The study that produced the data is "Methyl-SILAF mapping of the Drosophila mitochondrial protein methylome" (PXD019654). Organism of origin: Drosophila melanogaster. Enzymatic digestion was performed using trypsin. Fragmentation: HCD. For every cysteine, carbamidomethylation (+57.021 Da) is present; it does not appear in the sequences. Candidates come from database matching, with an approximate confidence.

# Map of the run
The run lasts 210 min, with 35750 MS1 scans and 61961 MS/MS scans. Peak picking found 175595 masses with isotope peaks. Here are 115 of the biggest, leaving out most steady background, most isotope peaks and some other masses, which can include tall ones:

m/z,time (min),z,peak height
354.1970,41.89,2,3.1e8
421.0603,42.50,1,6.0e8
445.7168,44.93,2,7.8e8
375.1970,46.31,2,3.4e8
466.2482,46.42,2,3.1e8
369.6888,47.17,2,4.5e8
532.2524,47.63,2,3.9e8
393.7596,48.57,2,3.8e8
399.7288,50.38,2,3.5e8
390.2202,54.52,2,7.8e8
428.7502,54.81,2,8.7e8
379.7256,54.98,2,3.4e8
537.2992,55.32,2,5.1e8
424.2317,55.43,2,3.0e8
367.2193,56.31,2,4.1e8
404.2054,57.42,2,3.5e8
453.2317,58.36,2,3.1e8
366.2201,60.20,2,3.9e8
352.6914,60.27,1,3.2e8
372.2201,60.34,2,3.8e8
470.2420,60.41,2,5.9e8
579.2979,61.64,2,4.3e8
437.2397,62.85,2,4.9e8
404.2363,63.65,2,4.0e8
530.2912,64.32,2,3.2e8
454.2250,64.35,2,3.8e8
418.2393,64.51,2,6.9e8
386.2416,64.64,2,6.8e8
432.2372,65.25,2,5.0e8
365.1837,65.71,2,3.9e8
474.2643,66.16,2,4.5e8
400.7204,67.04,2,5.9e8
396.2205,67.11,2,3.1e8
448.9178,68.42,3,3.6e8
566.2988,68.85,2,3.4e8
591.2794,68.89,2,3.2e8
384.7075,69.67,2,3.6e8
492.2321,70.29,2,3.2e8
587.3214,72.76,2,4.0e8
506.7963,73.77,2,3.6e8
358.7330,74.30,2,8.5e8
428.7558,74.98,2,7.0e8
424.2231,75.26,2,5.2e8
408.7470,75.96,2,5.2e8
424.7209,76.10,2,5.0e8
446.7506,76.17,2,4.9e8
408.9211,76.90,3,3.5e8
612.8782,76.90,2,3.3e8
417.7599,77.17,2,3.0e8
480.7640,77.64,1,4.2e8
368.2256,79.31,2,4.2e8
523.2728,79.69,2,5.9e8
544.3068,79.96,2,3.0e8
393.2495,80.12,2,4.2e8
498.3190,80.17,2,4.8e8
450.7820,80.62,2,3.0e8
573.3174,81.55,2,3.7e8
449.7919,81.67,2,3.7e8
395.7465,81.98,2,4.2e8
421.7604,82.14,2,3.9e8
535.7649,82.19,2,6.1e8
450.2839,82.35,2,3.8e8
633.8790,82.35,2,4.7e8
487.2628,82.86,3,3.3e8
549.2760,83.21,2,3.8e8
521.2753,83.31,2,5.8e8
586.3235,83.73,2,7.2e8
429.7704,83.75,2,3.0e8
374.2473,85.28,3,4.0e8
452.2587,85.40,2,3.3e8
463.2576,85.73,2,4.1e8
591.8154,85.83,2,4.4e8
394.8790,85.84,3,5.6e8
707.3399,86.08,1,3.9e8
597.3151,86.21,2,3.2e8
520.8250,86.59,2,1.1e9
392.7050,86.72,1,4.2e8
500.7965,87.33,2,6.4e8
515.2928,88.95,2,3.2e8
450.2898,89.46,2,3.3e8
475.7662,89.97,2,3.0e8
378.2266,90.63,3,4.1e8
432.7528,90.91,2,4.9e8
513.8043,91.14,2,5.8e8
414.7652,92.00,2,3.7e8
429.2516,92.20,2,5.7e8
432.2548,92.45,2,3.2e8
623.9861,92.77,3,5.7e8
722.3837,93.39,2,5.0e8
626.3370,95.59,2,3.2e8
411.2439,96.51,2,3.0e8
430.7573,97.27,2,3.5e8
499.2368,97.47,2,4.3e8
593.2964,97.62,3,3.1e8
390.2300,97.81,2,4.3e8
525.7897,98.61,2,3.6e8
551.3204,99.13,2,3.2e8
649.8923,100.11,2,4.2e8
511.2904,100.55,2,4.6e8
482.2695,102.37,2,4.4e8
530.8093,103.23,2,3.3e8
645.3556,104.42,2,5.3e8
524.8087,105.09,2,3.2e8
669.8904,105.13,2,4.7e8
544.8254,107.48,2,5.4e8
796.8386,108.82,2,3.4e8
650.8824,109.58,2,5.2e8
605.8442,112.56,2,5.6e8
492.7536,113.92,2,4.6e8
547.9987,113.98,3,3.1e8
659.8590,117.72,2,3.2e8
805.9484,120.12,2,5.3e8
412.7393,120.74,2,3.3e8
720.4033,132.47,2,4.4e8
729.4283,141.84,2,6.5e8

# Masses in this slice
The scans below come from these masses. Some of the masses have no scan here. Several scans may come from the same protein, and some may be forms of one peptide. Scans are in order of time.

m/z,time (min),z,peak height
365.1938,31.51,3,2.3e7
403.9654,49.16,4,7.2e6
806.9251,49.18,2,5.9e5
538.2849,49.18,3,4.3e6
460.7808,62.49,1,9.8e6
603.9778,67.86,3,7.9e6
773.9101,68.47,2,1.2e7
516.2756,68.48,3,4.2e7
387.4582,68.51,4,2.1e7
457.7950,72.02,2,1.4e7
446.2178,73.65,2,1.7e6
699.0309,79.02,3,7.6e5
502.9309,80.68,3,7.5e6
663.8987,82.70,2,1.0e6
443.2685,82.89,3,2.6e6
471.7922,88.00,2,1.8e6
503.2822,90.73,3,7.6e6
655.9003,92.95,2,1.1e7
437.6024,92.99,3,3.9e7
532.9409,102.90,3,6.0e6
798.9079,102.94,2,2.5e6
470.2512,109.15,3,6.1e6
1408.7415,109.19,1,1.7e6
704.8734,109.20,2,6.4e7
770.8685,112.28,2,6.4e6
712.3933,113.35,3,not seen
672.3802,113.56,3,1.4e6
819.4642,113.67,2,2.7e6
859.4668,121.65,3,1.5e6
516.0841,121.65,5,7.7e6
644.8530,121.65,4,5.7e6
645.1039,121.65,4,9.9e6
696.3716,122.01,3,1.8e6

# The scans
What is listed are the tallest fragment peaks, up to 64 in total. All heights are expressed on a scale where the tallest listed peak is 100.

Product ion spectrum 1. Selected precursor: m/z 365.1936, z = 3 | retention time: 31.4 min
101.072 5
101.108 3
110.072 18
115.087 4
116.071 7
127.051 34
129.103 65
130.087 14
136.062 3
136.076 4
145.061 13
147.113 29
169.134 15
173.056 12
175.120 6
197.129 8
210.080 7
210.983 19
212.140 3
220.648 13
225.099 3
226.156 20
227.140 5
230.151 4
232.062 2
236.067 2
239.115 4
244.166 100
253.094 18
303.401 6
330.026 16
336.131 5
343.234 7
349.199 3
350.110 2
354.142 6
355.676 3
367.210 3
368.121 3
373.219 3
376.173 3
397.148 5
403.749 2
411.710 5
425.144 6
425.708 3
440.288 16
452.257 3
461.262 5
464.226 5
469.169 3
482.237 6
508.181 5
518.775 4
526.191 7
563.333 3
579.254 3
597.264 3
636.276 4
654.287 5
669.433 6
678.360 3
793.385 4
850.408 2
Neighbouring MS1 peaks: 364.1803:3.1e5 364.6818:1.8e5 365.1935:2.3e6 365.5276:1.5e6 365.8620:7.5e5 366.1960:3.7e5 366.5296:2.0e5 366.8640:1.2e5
Best candidate: GDDHTKPVPK
Conf.: almost certain
From: Citrate transport protein (sea, Q7KSQ0)
Ions assigned: y1 = 147.113, y2 = 244.166, y3 = 343.234, y4 = 440.288, y4^2 = 220.648, y6 = 669.433, y7^2 = 403.749, y8^2 = 461.262, y9^2 = 518.775, b2 = 173.056, b4 = 425.144, b5 = 526.191, b6 = 654.287, b7^2 = 376.173, b8 = 850.408, b8^2 = 425.708, y1-H2O = 129.103, y1-NH3 = 130.087, y2-H2O = 226.156, y2-NH3 = 227.140, y8-H2O^2 = 452.257, b5-H2O = 508.181, b6-H2O = 636.276, a2 = 145.061, a4 = 397.148, internal PV-CO = 169.134, internal PV = 197.129, internal TK-H2O = 212.140, internal DH-CO = 225.099, internal TK = 230.151, internal HT = 239.115, internal DH = 253.094, internal DHT-H2O = 336.131, internal HTK-H2O = 349.199, internal DHT = 354.142, internal HTK = 367.210, internal DDH = 368.121, internal DDHT = 469.169, internal DHTK = 482.237, K immonium = 101.108, H immonium = 110.072

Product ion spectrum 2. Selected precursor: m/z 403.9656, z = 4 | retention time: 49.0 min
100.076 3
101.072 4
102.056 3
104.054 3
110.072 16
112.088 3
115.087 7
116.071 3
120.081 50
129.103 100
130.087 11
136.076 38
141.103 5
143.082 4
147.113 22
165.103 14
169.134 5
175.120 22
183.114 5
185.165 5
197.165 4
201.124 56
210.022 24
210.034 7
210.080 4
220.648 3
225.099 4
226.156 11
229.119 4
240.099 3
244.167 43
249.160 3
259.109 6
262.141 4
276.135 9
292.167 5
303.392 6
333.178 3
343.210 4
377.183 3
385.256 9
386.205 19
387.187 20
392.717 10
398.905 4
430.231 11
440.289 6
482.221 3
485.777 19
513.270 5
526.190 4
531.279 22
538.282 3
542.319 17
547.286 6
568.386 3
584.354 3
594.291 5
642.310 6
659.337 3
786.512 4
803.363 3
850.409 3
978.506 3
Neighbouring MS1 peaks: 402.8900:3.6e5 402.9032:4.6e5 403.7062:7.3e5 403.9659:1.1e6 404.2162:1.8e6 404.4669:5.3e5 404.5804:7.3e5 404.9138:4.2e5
Against scan 1, this peptide measures about 519.27 Da heavier. The peaks in common include that scan's y1, y2, y4 and y4^2.
Best candidate: DLYKGDDHTKPVPK
Conf.: highly likely
From: Citrate transport protein (sea, Q7KSQ0)
Ions assigned: y1 = 147.113, y2 = 244.167, y4 = 440.289, y4^2 = 220.648, y5 = 568.386, y10^2 = 547.286, b2 = 229.119, y1-H2O = 129.103, y1-NH3 = 130.087, y2-H2O = 226.156, y10-H2O^2 = 538.282, a2 = 201.124, H immonium = 110.072, Y immonium = 136.076

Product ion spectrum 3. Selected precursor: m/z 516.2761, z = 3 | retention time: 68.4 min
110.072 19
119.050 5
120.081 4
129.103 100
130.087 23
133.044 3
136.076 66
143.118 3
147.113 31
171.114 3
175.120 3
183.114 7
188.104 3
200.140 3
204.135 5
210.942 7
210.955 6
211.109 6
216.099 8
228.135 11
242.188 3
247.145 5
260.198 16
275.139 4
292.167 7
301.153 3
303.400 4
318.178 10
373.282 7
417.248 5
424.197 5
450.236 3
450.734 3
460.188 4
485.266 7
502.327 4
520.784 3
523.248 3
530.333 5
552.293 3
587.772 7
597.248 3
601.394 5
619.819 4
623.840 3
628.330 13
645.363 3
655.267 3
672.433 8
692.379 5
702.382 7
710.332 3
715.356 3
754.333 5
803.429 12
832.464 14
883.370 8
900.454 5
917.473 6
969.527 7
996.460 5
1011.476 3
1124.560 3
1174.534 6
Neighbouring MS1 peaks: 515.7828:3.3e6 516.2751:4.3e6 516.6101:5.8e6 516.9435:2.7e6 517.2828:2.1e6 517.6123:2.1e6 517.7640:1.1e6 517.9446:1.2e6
Best candidate: YKNTAHCAVEILK
Conf.: almost certain
From: Citrate transport protein (sea, Q7KSQ0)
Ions assigned: y1 = 147.113, y2 = 260.198, y3 = 373.282, y4 = 502.327, y5 = 601.394, y6 = 672.433, y7 = 832.464, y8 = 969.527, y8^2 = 485.266, y9^2 = 520.784, y11^2 = 628.330, y12^2 = 692.379, b2 = 292.167, b6 = 715.356, b9^2 = 523.248, b10 = 1174.534, b10^2 = 587.772, y1-H2O = 129.103, y1-NH3 = 130.087, y2-H2O = 242.188, y11-NH3^2 = 619.819, b2-NH3 = 275.139, internal AV-CO = 143.118, internal AV = 171.114, internal NT-CO = 188.104, internal NT = 216.099, internal NTAH = 424.197, internal CAVE = 460.188, H immonium = 110.072, C(cam) immonium = 133.044, Y immonium = 136.076
Likely also present: INTGDLVNGK (2+, m/z 515.78): y2 = 204.135, b2 = 228.135, y3 = 318.178, y4 = 417.248, y5 = 530.333, y6 = 645.363, y7 = 702.382, y8 = 803.429, y9 = 917.473

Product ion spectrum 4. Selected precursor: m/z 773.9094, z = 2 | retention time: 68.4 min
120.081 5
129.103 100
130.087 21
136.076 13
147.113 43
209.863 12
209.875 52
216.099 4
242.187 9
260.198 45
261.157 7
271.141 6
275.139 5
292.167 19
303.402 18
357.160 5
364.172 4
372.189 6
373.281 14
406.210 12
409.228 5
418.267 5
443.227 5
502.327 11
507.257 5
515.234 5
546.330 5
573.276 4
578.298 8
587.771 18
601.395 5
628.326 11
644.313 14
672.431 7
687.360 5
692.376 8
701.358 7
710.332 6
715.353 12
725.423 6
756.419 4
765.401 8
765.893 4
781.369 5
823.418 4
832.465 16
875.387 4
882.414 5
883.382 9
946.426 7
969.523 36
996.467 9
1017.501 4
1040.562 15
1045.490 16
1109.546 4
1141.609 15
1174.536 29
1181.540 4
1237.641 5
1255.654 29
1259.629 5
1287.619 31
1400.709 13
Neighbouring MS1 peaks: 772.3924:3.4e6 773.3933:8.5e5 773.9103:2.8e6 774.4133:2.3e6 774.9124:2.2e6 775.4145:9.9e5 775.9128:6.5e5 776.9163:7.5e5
Same neutral mass as scan 3, at another charge and at about the same time. The peaks in common include that scan's y3, y4, y5, y6, y7, y8, y11^2 and y12^2.
Best candidate: YKNTAHCAVEILK
Conf.: almost certain
From: Citrate transport protein (sea, Q7KSQ0)
Ions assigned: y1 = 147.113, y2 = 260.198, y3 = 373.281, y4 = 502.327, y5 = 601.395, y6 = 672.431, y7 = 832.465, y8 = 969.523, y9 = 1040.562, y10 = 1141.609, y11 = 1255.654, y11^2 = 628.326, y12^2 = 692.376, b2 = 292.167, b3 = 406.210, b4 = 507.257, b5 = 578.298, b6 = 715.353, b7 = 875.387, b8 = 946.426, b9 = 1045.490, b10 = 1174.536, b10^2 = 587.771, b11 = 1287.619, b11^2 = 644.313, b12 = 1400.709, y1-H2O = 129.103, y1-NH3 = 130.087, y2-H2O = 242.187, y11-H2O = 1237.641, b2-NH3 = 275.139, a6 = 687.360, a9 = 1017.501, a11 = 1259.629, parent-NH3^2 = 765.401, internal NT = 216.099, Y immonium = 136.076

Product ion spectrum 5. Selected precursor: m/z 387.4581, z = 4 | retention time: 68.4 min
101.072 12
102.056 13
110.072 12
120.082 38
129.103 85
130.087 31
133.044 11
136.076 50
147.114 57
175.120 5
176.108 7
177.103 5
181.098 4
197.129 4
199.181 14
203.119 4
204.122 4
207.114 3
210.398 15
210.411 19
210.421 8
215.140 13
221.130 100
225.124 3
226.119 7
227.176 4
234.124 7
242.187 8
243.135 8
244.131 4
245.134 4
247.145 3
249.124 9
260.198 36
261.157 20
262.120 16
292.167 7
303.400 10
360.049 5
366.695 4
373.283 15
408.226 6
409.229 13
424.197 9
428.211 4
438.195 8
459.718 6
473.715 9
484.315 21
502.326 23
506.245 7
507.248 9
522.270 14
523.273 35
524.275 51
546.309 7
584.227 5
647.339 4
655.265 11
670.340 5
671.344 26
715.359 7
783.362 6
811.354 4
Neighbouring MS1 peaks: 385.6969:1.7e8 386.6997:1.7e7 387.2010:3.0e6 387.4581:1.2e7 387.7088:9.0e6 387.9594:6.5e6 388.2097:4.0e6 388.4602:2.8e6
Same neutral mass as scan 4, at another charge and at about the same time. The peaks in common include that scan's b2, b6, y1, y2, y3 and y4.
Best candidate: YKNTAHCAVEILK
Conf.: almost certain
From: Citrate transport protein (sea, Q7KSQ0)
Ions assigned: y1 = 147.114, y2 = 260.198, y3 = 373.283, y4 = 502.326, b2 = 292.167, b6 = 715.359, b7^2 = 438.195, b8^2 = 473.715, y1-H2O = 129.103, y1-NH3 = 130.087, y2-H2O = 242.187, y4-H2O = 484.315, y7-NH3^2 = 408.226, internal NTAH = 424.197, E immonium = 102.056, H immonium = 110.072, C(cam) immonium = 133.044, Y immonium = 136.076

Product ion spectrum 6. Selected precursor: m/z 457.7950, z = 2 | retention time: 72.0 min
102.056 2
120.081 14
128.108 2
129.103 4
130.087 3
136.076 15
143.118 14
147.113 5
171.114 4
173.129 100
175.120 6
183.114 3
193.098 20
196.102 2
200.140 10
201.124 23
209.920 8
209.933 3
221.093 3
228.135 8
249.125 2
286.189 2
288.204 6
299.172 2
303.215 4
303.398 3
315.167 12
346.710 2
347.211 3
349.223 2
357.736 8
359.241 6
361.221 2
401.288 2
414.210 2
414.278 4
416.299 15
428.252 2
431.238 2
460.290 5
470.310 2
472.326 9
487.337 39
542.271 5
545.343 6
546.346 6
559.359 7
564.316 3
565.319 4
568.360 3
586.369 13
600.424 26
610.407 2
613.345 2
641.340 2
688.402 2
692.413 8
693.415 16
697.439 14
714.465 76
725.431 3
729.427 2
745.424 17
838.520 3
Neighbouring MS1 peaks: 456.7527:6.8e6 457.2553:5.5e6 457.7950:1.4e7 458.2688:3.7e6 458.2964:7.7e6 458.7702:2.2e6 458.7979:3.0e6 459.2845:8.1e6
Best candidate: SLNLALRK
Conf.: almost certain
From: Probable isocitrate dehydrogenase [NAD] subunit alpha, mitochondrial (Idh3a, Q9VWH4)
Ions assigned: y1 = 147.113, y2 = 303.215, y3 = 416.299, y4 = 487.337, y5 = 600.424, y6 = 714.465, y6^2 = 357.736, y7^2 = 414.278, b2 = 201.124, b3 = 315.167, b4 = 428.252, y1-H2O = 129.103, y1-NH3 = 130.087, y2-NH3 = 286.189, y4-NH3 = 470.310, y6-NH3 = 697.439, y6-NH3^2 = 349.223, b2-H2O = 183.114, a2 = 173.129, internal LN-CO = 200.140, internal LN = 228.135, internal NLA = 299.172

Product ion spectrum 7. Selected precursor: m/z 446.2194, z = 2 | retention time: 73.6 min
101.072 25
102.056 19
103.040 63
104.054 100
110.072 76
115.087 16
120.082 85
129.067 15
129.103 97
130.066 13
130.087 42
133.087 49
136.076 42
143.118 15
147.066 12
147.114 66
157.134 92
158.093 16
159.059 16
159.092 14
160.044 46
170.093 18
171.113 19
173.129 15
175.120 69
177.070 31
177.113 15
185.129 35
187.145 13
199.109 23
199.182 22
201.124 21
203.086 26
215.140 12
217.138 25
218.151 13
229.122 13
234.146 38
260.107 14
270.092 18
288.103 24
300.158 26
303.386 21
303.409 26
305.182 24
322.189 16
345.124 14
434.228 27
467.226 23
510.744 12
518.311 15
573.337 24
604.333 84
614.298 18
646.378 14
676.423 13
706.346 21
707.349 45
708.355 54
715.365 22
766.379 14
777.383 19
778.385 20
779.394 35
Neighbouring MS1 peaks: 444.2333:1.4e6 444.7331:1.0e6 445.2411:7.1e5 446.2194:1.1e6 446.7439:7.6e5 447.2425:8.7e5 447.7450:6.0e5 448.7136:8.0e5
Best candidate: (fo)-MQGLEASK
Conf.: highly likely
From: Citrate transport protein (sea, Q7KSQ0)
Ions assigned: y1 = 147.114, y2 = 234.146, y3 = 305.182, y4 = 434.228, y6 = 604.333, b1 = 160.044, b2 = 288.103, b3 = 345.124, y1-H2O = 129.103, y1-NH3 = 130.087, y7-NH3 = 715.365, b2-H2O = 270.092, a2 = 260.107, internal GLE = 300.158, Q immonium = 101.072, E immonium = 102.056, M immonium = 104.054

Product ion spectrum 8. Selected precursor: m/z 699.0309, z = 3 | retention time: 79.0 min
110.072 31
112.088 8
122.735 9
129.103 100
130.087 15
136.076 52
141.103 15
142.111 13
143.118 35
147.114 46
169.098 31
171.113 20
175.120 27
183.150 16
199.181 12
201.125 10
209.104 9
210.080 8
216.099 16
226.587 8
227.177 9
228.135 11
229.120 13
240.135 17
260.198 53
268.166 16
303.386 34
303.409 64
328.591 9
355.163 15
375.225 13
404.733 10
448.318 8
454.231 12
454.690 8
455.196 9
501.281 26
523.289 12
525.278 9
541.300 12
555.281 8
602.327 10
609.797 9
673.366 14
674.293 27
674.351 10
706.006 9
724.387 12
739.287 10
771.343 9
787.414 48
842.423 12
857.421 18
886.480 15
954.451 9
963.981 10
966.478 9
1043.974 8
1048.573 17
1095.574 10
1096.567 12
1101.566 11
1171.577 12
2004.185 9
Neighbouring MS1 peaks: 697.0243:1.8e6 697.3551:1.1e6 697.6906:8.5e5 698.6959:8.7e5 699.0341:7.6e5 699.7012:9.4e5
Best candidate: DAPAVTATPAVSQVNATPAASR
Conf.: highly likely
From: Probable isocitrate dehydrogenase [NAD] subunit alpha, mitochondrial (Idh3a, Q9VWH4)
Ions assigned: y1 = 175.120, y5 = 501.281, y6 = 602.327, y7 = 673.366, y8 = 787.414, y9 = 886.480, y11 = 1101.566, b4 = 355.163, b5 = 454.231, b6 = 555.281, R-NH3 immonium = 112.088

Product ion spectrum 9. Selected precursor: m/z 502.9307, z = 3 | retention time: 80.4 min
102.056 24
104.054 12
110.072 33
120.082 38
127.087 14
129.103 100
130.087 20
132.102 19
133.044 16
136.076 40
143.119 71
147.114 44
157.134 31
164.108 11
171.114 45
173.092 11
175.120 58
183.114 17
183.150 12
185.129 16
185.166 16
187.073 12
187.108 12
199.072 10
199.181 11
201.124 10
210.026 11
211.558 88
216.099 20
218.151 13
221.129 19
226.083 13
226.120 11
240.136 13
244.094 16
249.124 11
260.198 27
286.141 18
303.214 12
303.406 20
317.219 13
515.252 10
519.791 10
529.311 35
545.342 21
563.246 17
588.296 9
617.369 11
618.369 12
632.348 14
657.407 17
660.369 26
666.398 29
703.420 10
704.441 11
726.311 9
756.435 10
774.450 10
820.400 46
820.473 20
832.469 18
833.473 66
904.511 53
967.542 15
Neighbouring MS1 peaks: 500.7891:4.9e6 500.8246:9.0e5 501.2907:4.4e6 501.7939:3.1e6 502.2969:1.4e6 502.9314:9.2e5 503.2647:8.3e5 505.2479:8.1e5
Best candidate: NEGPAAFYKGTVPR
Conf.: almost certain
From: Citrate transport protein (sea, Q7KSQ0)
Ions assigned: y1 = 175.120, y5 = 529.311, y6 = 657.407, y7 = 820.473, y8 = 967.542, y9^2 = 519.791, y12^2 = 632.348, b2 = 244.094, b2-H2O = 226.083, a2 = 216.099, E immonium = 102.056, F immonium = 120.082, Y immonium = 136.076

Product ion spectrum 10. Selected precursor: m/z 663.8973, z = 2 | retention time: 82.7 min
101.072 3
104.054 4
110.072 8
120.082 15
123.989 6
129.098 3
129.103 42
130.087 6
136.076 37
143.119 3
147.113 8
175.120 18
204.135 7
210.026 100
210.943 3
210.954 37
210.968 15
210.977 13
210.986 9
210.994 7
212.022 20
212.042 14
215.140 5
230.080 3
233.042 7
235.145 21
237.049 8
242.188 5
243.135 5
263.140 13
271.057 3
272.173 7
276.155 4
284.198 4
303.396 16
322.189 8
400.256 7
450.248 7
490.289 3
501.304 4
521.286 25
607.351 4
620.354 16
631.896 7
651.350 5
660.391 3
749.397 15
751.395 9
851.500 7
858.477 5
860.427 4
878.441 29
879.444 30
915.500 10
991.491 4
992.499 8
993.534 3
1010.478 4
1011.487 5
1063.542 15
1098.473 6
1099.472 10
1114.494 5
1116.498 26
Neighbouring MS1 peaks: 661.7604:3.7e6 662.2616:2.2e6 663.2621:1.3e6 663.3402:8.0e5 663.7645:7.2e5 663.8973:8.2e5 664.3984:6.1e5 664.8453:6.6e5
Best candidate: IGLKGPLM(ox)TPVGK
Conf.: highly likely
From: Probable isocitrate dehydrogenase [NAD] subunit alpha, mitochondrial (Idh3a, Q9VWH4)
Ions assigned: y1 = 147.113, y2 = 204.135, y4 = 400.256, y5 = 501.304, y8 = 858.477, y9 = 915.500, y12^2 = 607.351, b3 = 284.198, y1-H2O = 129.103, y1-NH3 = 130.087, y9-CH4SO = 851.500, a2 = 143.119, parent-CH4SO^2 = 631.896, M immonium = 104.054

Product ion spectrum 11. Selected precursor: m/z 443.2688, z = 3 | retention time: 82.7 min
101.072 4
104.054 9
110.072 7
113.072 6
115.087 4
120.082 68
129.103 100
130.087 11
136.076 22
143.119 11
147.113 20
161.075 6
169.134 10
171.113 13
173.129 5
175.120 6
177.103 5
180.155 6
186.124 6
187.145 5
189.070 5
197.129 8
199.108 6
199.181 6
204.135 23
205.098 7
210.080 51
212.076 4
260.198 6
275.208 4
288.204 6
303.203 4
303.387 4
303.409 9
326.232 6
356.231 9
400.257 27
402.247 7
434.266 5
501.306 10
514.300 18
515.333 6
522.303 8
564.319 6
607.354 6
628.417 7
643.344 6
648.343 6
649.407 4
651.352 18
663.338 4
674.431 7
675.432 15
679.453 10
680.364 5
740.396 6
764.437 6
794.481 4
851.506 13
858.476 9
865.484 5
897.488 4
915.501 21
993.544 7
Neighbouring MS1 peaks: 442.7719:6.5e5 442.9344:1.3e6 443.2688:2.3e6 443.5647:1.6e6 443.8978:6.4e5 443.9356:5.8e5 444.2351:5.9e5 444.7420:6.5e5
Best candidate: IGLKGPLM(ox)TPVGK isolated at M+1
Conf.: almost certain
From: Probable isocitrate dehydrogenase [NAD] subunit alpha, mitochondrial (Idh3a, Q9VWH4)
Ions assigned: y1 = 147.113, y2 = 204.135, y3 = 303.203, y4 = 400.257, y5 = 501.306, y6 = 648.343, y8 = 858.476, y9 = 915.501, y10^2 = 522.303, y12^2 = 607.354, b2 = 171.113, b7 = 679.453, y1-H2O = 129.103, y1-NH3 = 130.087, y2-H2O = 186.124, y8-CH4SO = 794.481, y9-CH4SO = 851.506, y9-H2O = 897.488, a2 = 143.119, internal GLKG = 356.231, M immonium = 104.054

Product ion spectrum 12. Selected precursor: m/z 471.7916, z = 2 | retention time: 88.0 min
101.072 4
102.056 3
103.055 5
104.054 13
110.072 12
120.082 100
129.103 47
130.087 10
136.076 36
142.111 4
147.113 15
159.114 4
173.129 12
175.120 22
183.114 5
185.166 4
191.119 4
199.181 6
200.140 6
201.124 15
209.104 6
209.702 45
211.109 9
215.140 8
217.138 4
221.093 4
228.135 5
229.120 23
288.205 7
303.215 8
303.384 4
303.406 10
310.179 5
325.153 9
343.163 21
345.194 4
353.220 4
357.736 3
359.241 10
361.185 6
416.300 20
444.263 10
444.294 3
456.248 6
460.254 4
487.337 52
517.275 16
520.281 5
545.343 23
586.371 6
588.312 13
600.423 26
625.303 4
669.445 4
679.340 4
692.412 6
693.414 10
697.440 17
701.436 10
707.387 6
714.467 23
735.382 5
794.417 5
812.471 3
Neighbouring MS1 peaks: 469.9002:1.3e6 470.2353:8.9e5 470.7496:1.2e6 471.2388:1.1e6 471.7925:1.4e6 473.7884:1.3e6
Relative to scan 6, the neutral mass is about 27.99 Da heavier. Recurring here: that scan's y1, y2, y3, y4, y5, y6 and y6^2. Shifted by that mass: that scan's b2 to 229.120, b3 to 343.163, b4 to 456.248.
Best candidate: (fo)-SLNLALRK
Conf.: more likely than not
Could also be: S(fo)LNLALRK, less likely
Positional isomers that this scan does not fully resolve.
From: Probable isocitrate dehydrogenase [NAD] subunit alpha, mitochondrial (Idh3a, Q9VWH4)
Ions assigned for the leading candidate: y1 = 147.113, y2 = 303.215, y3 = 416.300, y4 = 487.337, y5 = 600.423, y6 = 714.467, y6^2 = 357.736, b2 = 229.120, b3 = 343.163, b4 = 456.248, y1-H2O = 129.103, y1-NH3 = 130.087, y6-NH3 = 697.440, b2-H2O = 211.109, b3-H2O = 325.153, a2 = 201.124

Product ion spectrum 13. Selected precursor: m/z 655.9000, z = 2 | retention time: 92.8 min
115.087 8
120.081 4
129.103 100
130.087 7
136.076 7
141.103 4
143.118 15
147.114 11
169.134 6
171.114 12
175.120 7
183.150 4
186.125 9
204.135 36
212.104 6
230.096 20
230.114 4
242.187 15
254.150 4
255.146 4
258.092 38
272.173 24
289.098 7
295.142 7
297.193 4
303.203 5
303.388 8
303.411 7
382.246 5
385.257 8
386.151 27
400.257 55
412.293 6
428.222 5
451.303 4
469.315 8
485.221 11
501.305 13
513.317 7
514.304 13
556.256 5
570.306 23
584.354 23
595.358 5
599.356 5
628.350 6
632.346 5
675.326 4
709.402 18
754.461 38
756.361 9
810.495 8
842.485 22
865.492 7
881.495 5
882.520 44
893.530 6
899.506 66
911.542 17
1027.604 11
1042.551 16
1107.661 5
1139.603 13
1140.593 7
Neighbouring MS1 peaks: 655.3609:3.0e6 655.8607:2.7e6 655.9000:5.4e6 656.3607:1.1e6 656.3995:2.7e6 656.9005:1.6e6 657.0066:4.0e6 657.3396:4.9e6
Compared with scan 10, this peptide measures about 15.99 Da lighter. Shared peaks include that scan's y1, y2, y4 and y5. Shifted by that mass, divided by the ion's charge: scan 10's y8 to 842.485, y9 to 899.506, y12^2 to 599.356.
Best candidate: IGLKGPLMTPVGK
Conf.: almost certain
From: Probable isocitrate dehydrogenase [NAD] subunit alpha, mitochondrial (Idh3a, Q9VWH4)
Ions assigned: y1 = 147.114, y2 = 204.135, y3 = 303.203, y4 = 400.257, y5 = 501.305, y6 = 632.346, y8 = 842.485, y9 = 899.506, y10 = 1027.604, y10^2 = 514.304, y12^2 = 599.356, b2 = 171.114, b4 = 412.293, b5 = 469.315, b8 = 810.495, b9 = 911.542, b11 = 1107.661, y1-H2O = 129.103, y1-NH3 = 130.087, y2-H2O = 186.125, y4-H2O = 382.246, y9-H2O = 881.495, b5-H2O = 451.303, b9-H2O = 893.530, a2 = 143.118, internal PVG = 254.150

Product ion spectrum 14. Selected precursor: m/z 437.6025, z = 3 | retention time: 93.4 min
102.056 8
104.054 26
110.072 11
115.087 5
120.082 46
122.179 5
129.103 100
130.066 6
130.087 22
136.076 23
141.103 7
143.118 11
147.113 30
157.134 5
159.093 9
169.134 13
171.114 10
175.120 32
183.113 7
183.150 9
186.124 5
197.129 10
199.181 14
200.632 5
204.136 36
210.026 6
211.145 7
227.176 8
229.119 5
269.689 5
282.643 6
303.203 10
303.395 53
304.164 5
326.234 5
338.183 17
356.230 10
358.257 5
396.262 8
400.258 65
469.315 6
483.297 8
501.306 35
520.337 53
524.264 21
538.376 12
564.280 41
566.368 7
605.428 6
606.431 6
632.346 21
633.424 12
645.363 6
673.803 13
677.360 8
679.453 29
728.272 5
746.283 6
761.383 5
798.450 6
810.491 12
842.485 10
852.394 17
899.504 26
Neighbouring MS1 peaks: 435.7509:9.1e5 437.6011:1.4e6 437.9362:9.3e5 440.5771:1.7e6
The same neutral mass as scan 13, at another charge. Recurring here: that scan's y1, y2, y3, y4, y5, y6, y8 and y9.
Best candidate: IGLKGPLMTPVGK
Conf.: almost certain
From: Probable isocitrate dehydrogenase [NAD] subunit alpha, mitochondrial (Idh3a, Q9VWH4)
Ions assigned: y1 = 147.113, y2 = 204.136, y3 = 303.203, y4 = 400.258, y4^2 = 200.632, y5 = 501.306, y6 = 632.346, y8 = 842.485, y9 = 899.504, b2 = 171.114, b5 = 469.315, b6 = 566.368, b7 = 679.453, b8 = 810.491, y1-H2O = 129.103, y1-NH3 = 130.087, y2-H2O = 186.124, y5-H2O = 483.297, a2 = 143.118, a6 = 538.376, internal GLKG = 356.230, internal LKGP = 396.262, M immonium = 104.054

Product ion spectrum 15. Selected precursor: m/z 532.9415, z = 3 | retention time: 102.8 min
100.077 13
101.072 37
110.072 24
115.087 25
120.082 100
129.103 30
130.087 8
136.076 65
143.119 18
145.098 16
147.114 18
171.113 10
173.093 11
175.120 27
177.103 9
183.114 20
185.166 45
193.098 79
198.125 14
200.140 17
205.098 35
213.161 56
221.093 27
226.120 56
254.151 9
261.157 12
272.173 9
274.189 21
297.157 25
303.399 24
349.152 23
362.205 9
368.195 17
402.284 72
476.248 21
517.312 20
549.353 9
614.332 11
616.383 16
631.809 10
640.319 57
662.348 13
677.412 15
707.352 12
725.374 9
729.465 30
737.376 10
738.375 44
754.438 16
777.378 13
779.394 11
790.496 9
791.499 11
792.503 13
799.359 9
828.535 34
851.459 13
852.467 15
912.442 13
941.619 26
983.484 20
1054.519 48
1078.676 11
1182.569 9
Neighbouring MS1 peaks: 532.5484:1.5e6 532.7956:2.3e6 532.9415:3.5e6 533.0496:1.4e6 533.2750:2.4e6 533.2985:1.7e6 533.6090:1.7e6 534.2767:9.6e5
Best candidate: FGIPQAAIDSVNTNK with a sodium ion in place of a proton (+21.982 Da) (unlocalised)
Conf.: highly likely
From: Probable isocitrate dehydrogenase [NAD] subunit alpha, mitochondrial (Idh3a, Q9VWH4)
Ions assigned: y1 = 147.114, y2 = 261.157, y3 = 362.205, y4 = 476.248, y6 = 662.348, y7 = 799.359, y8 = 912.442, y9 = 983.484, y10 = 1054.519, y11 = 1182.569, y12^2 = 640.319, y14^2 = 725.374, b2 = 205.098, b6 = 614.332, y1-H2O = 129.103, y1-NH3 = 130.087, y3-NH3^2 = 173.093, y12-NH3^2 = 631.809, a2 = 177.103, internal PQA = 297.157, internal PQAA = 368.195, Q immonium = 101.072, F immonium = 120.082

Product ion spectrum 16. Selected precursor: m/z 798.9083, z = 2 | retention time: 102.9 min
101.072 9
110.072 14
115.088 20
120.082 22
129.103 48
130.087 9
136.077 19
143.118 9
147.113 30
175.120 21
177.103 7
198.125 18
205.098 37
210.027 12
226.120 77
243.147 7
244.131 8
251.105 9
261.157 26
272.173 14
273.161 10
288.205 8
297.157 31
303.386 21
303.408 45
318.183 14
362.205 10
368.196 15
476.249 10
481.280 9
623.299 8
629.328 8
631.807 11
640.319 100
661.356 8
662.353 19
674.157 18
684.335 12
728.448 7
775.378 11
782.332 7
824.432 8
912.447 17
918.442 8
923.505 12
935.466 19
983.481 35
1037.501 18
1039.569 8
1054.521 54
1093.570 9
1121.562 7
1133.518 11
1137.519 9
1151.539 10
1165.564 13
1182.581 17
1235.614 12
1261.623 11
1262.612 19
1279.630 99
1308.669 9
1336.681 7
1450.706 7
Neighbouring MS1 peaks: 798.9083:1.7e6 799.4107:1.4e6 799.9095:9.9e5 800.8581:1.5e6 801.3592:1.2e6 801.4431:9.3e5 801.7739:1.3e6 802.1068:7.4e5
Same neutral mass as scan 15, at another charge and at about the same time. Recurring here: that scan's y3, y4, y6, y8, y9, y10, y11 and y12^2.
Best candidate: FGIPQAAIDSVNTNK plus a sodium ion in place of a proton (+21.982 Da), site not determined
Conf.: highly likely
From: Probable isocitrate dehydrogenase [NAD] subunit alpha, mitochondrial (Idh3a, Q9VWH4)
Ions assigned: y1 = 147.113, y2 = 261.157, y3 = 362.205, y4 = 476.249, y6 = 662.353, y8 = 912.447, y9 = 983.481, y10 = 1054.521, y11 = 1182.581, y12 = 1279.630, y12^2 = 640.319, b2 = 205.098, b3 = 318.183, b9 = 935.466, b11 = 1121.562, b12 = 1235.614, b14 = 1450.706, y1-H2O = 129.103, y1-NH3 = 130.087, y2-H2O = 243.147, y2-NH3 = 244.131, y7-NH3 = 782.332, y10-NH3 = 1037.501, y11-NH3 = 1165.564, y12-H2O = 1261.623, y12-NH3 = 1262.612, y12-NH3^2 = 631.807, b9-NH3 = 918.442, a2 = 177.103, a11 = 1093.570, internal PQ-CO = 198.125, internal PQ = 226.120, internal PQA = 297.157, internal PQAA = 368.196, internal PQAAI = 481.280, Q immonium = 101.072, F immonium = 120.082

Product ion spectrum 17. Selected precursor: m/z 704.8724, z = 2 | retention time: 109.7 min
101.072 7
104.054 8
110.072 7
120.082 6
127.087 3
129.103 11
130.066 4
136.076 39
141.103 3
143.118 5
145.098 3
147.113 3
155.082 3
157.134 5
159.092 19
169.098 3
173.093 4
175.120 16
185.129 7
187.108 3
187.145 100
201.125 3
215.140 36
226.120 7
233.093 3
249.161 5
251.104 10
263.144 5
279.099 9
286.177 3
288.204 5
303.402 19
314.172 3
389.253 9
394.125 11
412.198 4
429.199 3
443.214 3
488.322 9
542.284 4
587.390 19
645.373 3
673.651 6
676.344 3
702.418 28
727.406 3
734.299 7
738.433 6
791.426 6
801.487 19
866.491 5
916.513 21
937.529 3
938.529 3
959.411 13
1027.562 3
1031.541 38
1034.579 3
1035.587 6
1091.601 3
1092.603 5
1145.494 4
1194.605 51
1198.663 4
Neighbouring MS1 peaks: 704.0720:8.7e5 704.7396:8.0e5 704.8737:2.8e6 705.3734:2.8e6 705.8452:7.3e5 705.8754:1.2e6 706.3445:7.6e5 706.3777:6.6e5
Best candidate: TLYDDVDVVTIR
Conf.: almost certain
From: Probable isocitrate dehydrogenase [NAD] subunit alpha, mitochondrial (Idh3a, Q9VWH4)
Ions assigned: y1 = 175.120, y2 = 288.204, y3 = 389.253, y4 = 488.322, y5 = 587.390, y6 = 702.418, y7 = 801.487, y8 = 916.513, y9 = 1031.541, y10 = 1194.605, b2 = 215.140, a2 = 187.145, internal VT = 201.125, internal YD-CO = 251.104, internal YD = 279.099, internal VDV = 314.172, internal YDD = 394.125, internal DVDV = 429.199, Y immonium = 136.076

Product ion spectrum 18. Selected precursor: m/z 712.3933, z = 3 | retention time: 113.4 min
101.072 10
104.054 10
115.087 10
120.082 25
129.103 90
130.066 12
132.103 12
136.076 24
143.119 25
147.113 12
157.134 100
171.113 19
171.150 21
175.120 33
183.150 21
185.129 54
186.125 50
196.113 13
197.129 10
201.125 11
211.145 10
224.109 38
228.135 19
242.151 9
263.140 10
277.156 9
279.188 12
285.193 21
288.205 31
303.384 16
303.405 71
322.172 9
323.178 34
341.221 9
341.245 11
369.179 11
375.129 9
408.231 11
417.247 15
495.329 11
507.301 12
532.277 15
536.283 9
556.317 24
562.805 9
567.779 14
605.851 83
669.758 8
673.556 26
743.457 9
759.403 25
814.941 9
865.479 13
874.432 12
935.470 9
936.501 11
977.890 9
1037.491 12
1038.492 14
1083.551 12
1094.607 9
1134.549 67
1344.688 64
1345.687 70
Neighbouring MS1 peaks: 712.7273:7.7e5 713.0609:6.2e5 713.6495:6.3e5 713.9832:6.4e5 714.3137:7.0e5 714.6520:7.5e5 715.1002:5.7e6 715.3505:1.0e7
Best candidate: none found

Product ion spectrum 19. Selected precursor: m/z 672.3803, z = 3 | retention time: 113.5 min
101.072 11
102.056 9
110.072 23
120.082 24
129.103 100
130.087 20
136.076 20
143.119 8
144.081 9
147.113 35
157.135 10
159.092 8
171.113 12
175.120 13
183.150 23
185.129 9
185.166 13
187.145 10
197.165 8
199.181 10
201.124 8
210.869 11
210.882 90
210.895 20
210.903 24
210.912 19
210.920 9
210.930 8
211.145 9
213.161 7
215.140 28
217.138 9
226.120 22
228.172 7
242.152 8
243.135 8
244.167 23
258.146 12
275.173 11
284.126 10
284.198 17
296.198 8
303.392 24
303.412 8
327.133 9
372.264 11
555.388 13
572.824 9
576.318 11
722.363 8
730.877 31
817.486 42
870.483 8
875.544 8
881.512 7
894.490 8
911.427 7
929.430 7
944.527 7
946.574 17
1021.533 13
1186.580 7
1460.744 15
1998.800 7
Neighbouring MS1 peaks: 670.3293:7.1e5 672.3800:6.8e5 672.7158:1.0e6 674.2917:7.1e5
Best candidate: KVTLIPGDGIGPEISAAVQK with a sodium ion in place of a proton (+21.982 Da) (unlocalised)
Conf.: about even
From: Probable isocitrate dehydrogenase [NAD] subunit alpha, mitochondrial (Idh3a, Q9VWH4), if the peptide is right
Ions assigned: y1 = 147.113, y2 = 275.173, y10 = 1021.533, y15 = 1460.744, y15^2 = 730.877, y18^2 = 894.490, b2 = 228.172, b5 = 555.388, b9 = 881.512, y1-H2O = 129.103, y1-NH3 = 130.087, y2-NH3 = 258.146, y15-NH3^2 = 722.363, b2-NH3 = 211.145, Q immonium = 101.072

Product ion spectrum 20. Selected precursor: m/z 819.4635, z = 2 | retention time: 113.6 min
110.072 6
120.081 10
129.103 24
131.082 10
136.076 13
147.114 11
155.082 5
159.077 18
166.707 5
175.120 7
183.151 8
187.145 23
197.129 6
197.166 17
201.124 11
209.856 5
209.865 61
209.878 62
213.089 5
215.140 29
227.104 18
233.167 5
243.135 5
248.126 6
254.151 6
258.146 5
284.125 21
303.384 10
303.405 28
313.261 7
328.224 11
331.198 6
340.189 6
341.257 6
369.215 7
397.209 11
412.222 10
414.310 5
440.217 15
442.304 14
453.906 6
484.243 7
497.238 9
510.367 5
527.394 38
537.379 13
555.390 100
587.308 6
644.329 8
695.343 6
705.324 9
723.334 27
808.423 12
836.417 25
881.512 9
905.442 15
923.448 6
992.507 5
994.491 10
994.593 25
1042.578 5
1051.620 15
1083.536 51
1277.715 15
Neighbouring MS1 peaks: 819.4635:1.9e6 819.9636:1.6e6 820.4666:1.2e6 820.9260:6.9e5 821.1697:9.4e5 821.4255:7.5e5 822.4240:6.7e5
Best candidate: KVTLIPGDGIGPEISAA
Conf.: highly likely
From: Probable isocitrate dehydrogenase [NAD] subunit alpha, mitochondrial (Idh3a, Q9VWH4)
Ions assigned: y3 = 248.126, y6 = 587.308, y7 = 644.329, y12 = 1083.536, b4 = 442.304, b5 = 555.390, b9 = 881.512, b10 = 994.593, b11 = 1051.620, b13 = 1277.715, b5-H2O = 537.379, a4 = 414.310, a5 = 527.394, internal GPE = 284.125, internal TLI = 328.224, internal PEI = 340.189, internal IGPE = 397.209, internal PGDGI = 440.217, internal PGDGIG = 497.238

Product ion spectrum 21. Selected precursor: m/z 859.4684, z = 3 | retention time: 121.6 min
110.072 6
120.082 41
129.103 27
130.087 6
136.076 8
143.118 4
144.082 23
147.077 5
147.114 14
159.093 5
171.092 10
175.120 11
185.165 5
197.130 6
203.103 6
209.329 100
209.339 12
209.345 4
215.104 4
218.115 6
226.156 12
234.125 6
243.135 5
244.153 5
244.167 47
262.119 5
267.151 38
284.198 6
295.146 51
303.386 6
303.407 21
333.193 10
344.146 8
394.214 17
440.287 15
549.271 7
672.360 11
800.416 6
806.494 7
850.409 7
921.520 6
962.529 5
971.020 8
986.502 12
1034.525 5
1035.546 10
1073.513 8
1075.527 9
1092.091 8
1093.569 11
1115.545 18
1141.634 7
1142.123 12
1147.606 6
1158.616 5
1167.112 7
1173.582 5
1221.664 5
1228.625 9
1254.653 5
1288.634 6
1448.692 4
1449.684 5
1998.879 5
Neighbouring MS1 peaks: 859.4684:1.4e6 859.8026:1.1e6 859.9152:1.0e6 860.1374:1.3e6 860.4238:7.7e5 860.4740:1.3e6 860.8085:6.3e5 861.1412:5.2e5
Against scan 2, this peptide measures about 963.55 Da heavier. The peaks in common include that scan's y1, y2 and y4.
Best candidate: FFVLESLKDLYKGDDHTKPVPK
Conf.: almost certain
From: Citrate transport protein (sea, Q7KSQ0)
Ions assigned: y1 = 147.114, y2 = 244.167, y4 = 440.287, y7 = 806.494, y8 = 921.520, y10 = 1093.569, y11 = 1221.664, y17^2 = 971.020, y18^2 = 1035.546, y19^2 = 1092.091, y20^2 = 1141.634, b2 = 295.146, b3 = 394.214, b20^2 = 1167.112, y1-H2O = 129.103, y1-NH3 = 130.087, y2-H2O = 226.156, b20-NH3^2 = 1158.616, a2 = 267.151, internal PV = 197.130, internal LE = 243.135, H immonium = 110.072, F immonium = 120.082, Y immonium = 136.076

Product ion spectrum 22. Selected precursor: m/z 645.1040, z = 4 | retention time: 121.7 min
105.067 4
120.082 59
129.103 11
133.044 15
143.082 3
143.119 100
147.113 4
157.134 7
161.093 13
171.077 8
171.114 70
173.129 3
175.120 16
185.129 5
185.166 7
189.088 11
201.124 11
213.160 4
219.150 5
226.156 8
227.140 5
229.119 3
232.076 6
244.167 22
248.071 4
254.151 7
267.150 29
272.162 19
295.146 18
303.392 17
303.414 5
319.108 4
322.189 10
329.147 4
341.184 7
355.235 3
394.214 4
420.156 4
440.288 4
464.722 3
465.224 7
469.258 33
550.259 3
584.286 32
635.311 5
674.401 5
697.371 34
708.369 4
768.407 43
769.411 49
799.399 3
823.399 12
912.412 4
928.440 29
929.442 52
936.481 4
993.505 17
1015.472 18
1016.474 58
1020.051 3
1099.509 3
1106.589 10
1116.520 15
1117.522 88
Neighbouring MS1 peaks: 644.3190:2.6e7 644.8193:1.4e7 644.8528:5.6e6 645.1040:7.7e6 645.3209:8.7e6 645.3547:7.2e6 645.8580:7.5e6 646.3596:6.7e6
Best candidate: FFVLESLKDLYKGDDHTKPVPK isolated at M+1
Conf.: about even
From: Citrate transport protein (sea, Q7KSQ0), if the peptide is right
Ions assigned: y1 = 147.113, y2 = 244.167, y4 = 440.288, b2 = 295.146, b3 = 394.214, y1-H2O = 129.103, y2-H2O = 226.156, y2-NH3 = 227.140, a2 = 267.150, F immonium = 120.082

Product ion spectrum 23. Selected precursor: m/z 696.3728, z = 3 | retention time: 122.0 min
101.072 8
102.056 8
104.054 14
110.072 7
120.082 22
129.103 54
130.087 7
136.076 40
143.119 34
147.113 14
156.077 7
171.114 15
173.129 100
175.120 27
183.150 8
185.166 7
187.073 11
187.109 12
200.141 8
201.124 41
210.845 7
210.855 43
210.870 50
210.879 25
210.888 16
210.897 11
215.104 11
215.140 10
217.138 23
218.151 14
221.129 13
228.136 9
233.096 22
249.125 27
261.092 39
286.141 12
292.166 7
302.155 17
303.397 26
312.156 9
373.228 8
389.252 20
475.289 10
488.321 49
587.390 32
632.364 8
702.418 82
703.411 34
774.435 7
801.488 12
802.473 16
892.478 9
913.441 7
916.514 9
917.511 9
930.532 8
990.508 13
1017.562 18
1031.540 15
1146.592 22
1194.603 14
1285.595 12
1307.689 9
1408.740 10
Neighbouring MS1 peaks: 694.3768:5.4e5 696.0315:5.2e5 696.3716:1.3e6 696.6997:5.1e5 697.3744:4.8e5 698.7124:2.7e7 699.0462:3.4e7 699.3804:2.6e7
Best candidate: SLEGYKTLYDDVDVVTIR isolated at M+1
Conf.: highly likely
From: Probable isocitrate dehydrogenase [NAD] subunit alpha, mitochondrial (Idh3a, Q9VWH4)
Ions assigned: y1 = 175.120, y3 = 389.252, y4 = 488.321, y5 = 587.390, y6 = 702.418, y7 = 801.488, y8 = 916.514, y9 = 1031.540, y10 = 1194.603, y11 = 1307.689, y12 = 1408.740, b2 = 201.124, b8 = 892.478, b11 = 1285.595, b3-H2O = 312.156, a2 = 173.129, E immonium = 102.056, Y immonium = 136.076, y8+i = 917.511

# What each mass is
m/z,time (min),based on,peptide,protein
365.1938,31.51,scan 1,GDDHTKPVPK,sea
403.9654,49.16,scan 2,DLYKGDDHTKPVPK,sea
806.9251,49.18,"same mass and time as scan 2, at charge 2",DLYKGDDHTKPVPK,sea
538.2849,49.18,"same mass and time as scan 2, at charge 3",DLYKGDDHTKPVPK,sea
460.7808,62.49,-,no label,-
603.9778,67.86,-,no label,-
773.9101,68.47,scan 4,YKNTAHCAVEILK,sea
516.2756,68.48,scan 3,YKNTAHCAVEILK,sea
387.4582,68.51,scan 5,YKNTAHCAVEILK,sea
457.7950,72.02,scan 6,SLNLALRK,Idh3a
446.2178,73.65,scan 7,(fo)-MQGLEASK,sea
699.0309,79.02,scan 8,DAPAVTATPAVSQVNATPAASR,Idh3a
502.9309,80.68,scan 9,NEGPAAFYKGTVPR,sea
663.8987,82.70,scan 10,IGLKGPLM(ox)TPVGK,Idh3a
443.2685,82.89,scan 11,IGLKGPLM(ox)TPVGK isolated at M+1,Idh3a
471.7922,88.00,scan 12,(fo)-SLNLALRK (site uncertain),Idh3a
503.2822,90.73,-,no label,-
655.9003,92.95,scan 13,IGLKGPLMTPVGK,Idh3a
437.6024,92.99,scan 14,IGLKGPLMTPVGK,Idh3a
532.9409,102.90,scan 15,"FGIPQAAIDSVNTNK plus a sodium ion in place of a proton (+21.982 Da), site not determined",Idh3a
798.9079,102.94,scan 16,FGIPQAAIDSVNTNK with a sodium ion in place of a proton (+21.982 Da) (unlocalised),Idh3a
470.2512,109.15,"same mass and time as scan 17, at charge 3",TLYDDVDVVTIR,Idh3a
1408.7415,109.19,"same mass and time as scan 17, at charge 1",TLYDDVDVVTIR,Idh3a
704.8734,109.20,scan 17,TLYDDVDVVTIR,Idh3a
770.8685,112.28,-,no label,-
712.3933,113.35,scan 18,no label,-
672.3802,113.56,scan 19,KVTLIPGDGIGPEISAAVQK with a sodium ion in place of a proton (+21.982 Da) (unlocalised) (only a guess),"Idh3a, if the peptide is right"
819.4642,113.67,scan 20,KVTLIPGDGIGPEISAA,Idh3a
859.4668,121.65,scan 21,FFVLESLKDLYKGDDHTKPVPK,sea
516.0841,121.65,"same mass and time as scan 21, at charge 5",FFVLESLKDLYKGDDHTKPVPK,sea
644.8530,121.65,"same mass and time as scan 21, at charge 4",FFVLESLKDLYKGDDHTKPVPK,sea
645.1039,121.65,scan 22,FFVLESLKDLYKGDDHTKPVPK isolated at M+1 (uncertain),"sea, if the peptide is right"
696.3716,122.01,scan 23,SLEGYKTLYDDVDVVTIR isolated at M+1,Idh3a

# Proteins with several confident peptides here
- Scans 1, 2, 3, 4, 5, 7, 9 and 21: 6 peptides of Citrate transport protein (sea, Q7KSQ0). These scans cover residues 207-228 and 256-290 of its 317 residues. Scan 22 may belong here too.
- Scans 6, 8, 10, 11, 12, 13, 14, 15, 16, 17, 20 and 23: 7 peptides of Probable isocitrate dehydrogenase [NAD] subunit alpha, mitochondrial (Idh3a, Q9VWH4). These scans cover residues 20-41, 49-65, 94-121, 125-132 and 145-162 of its 377 residues. Scan 19 may belong here too.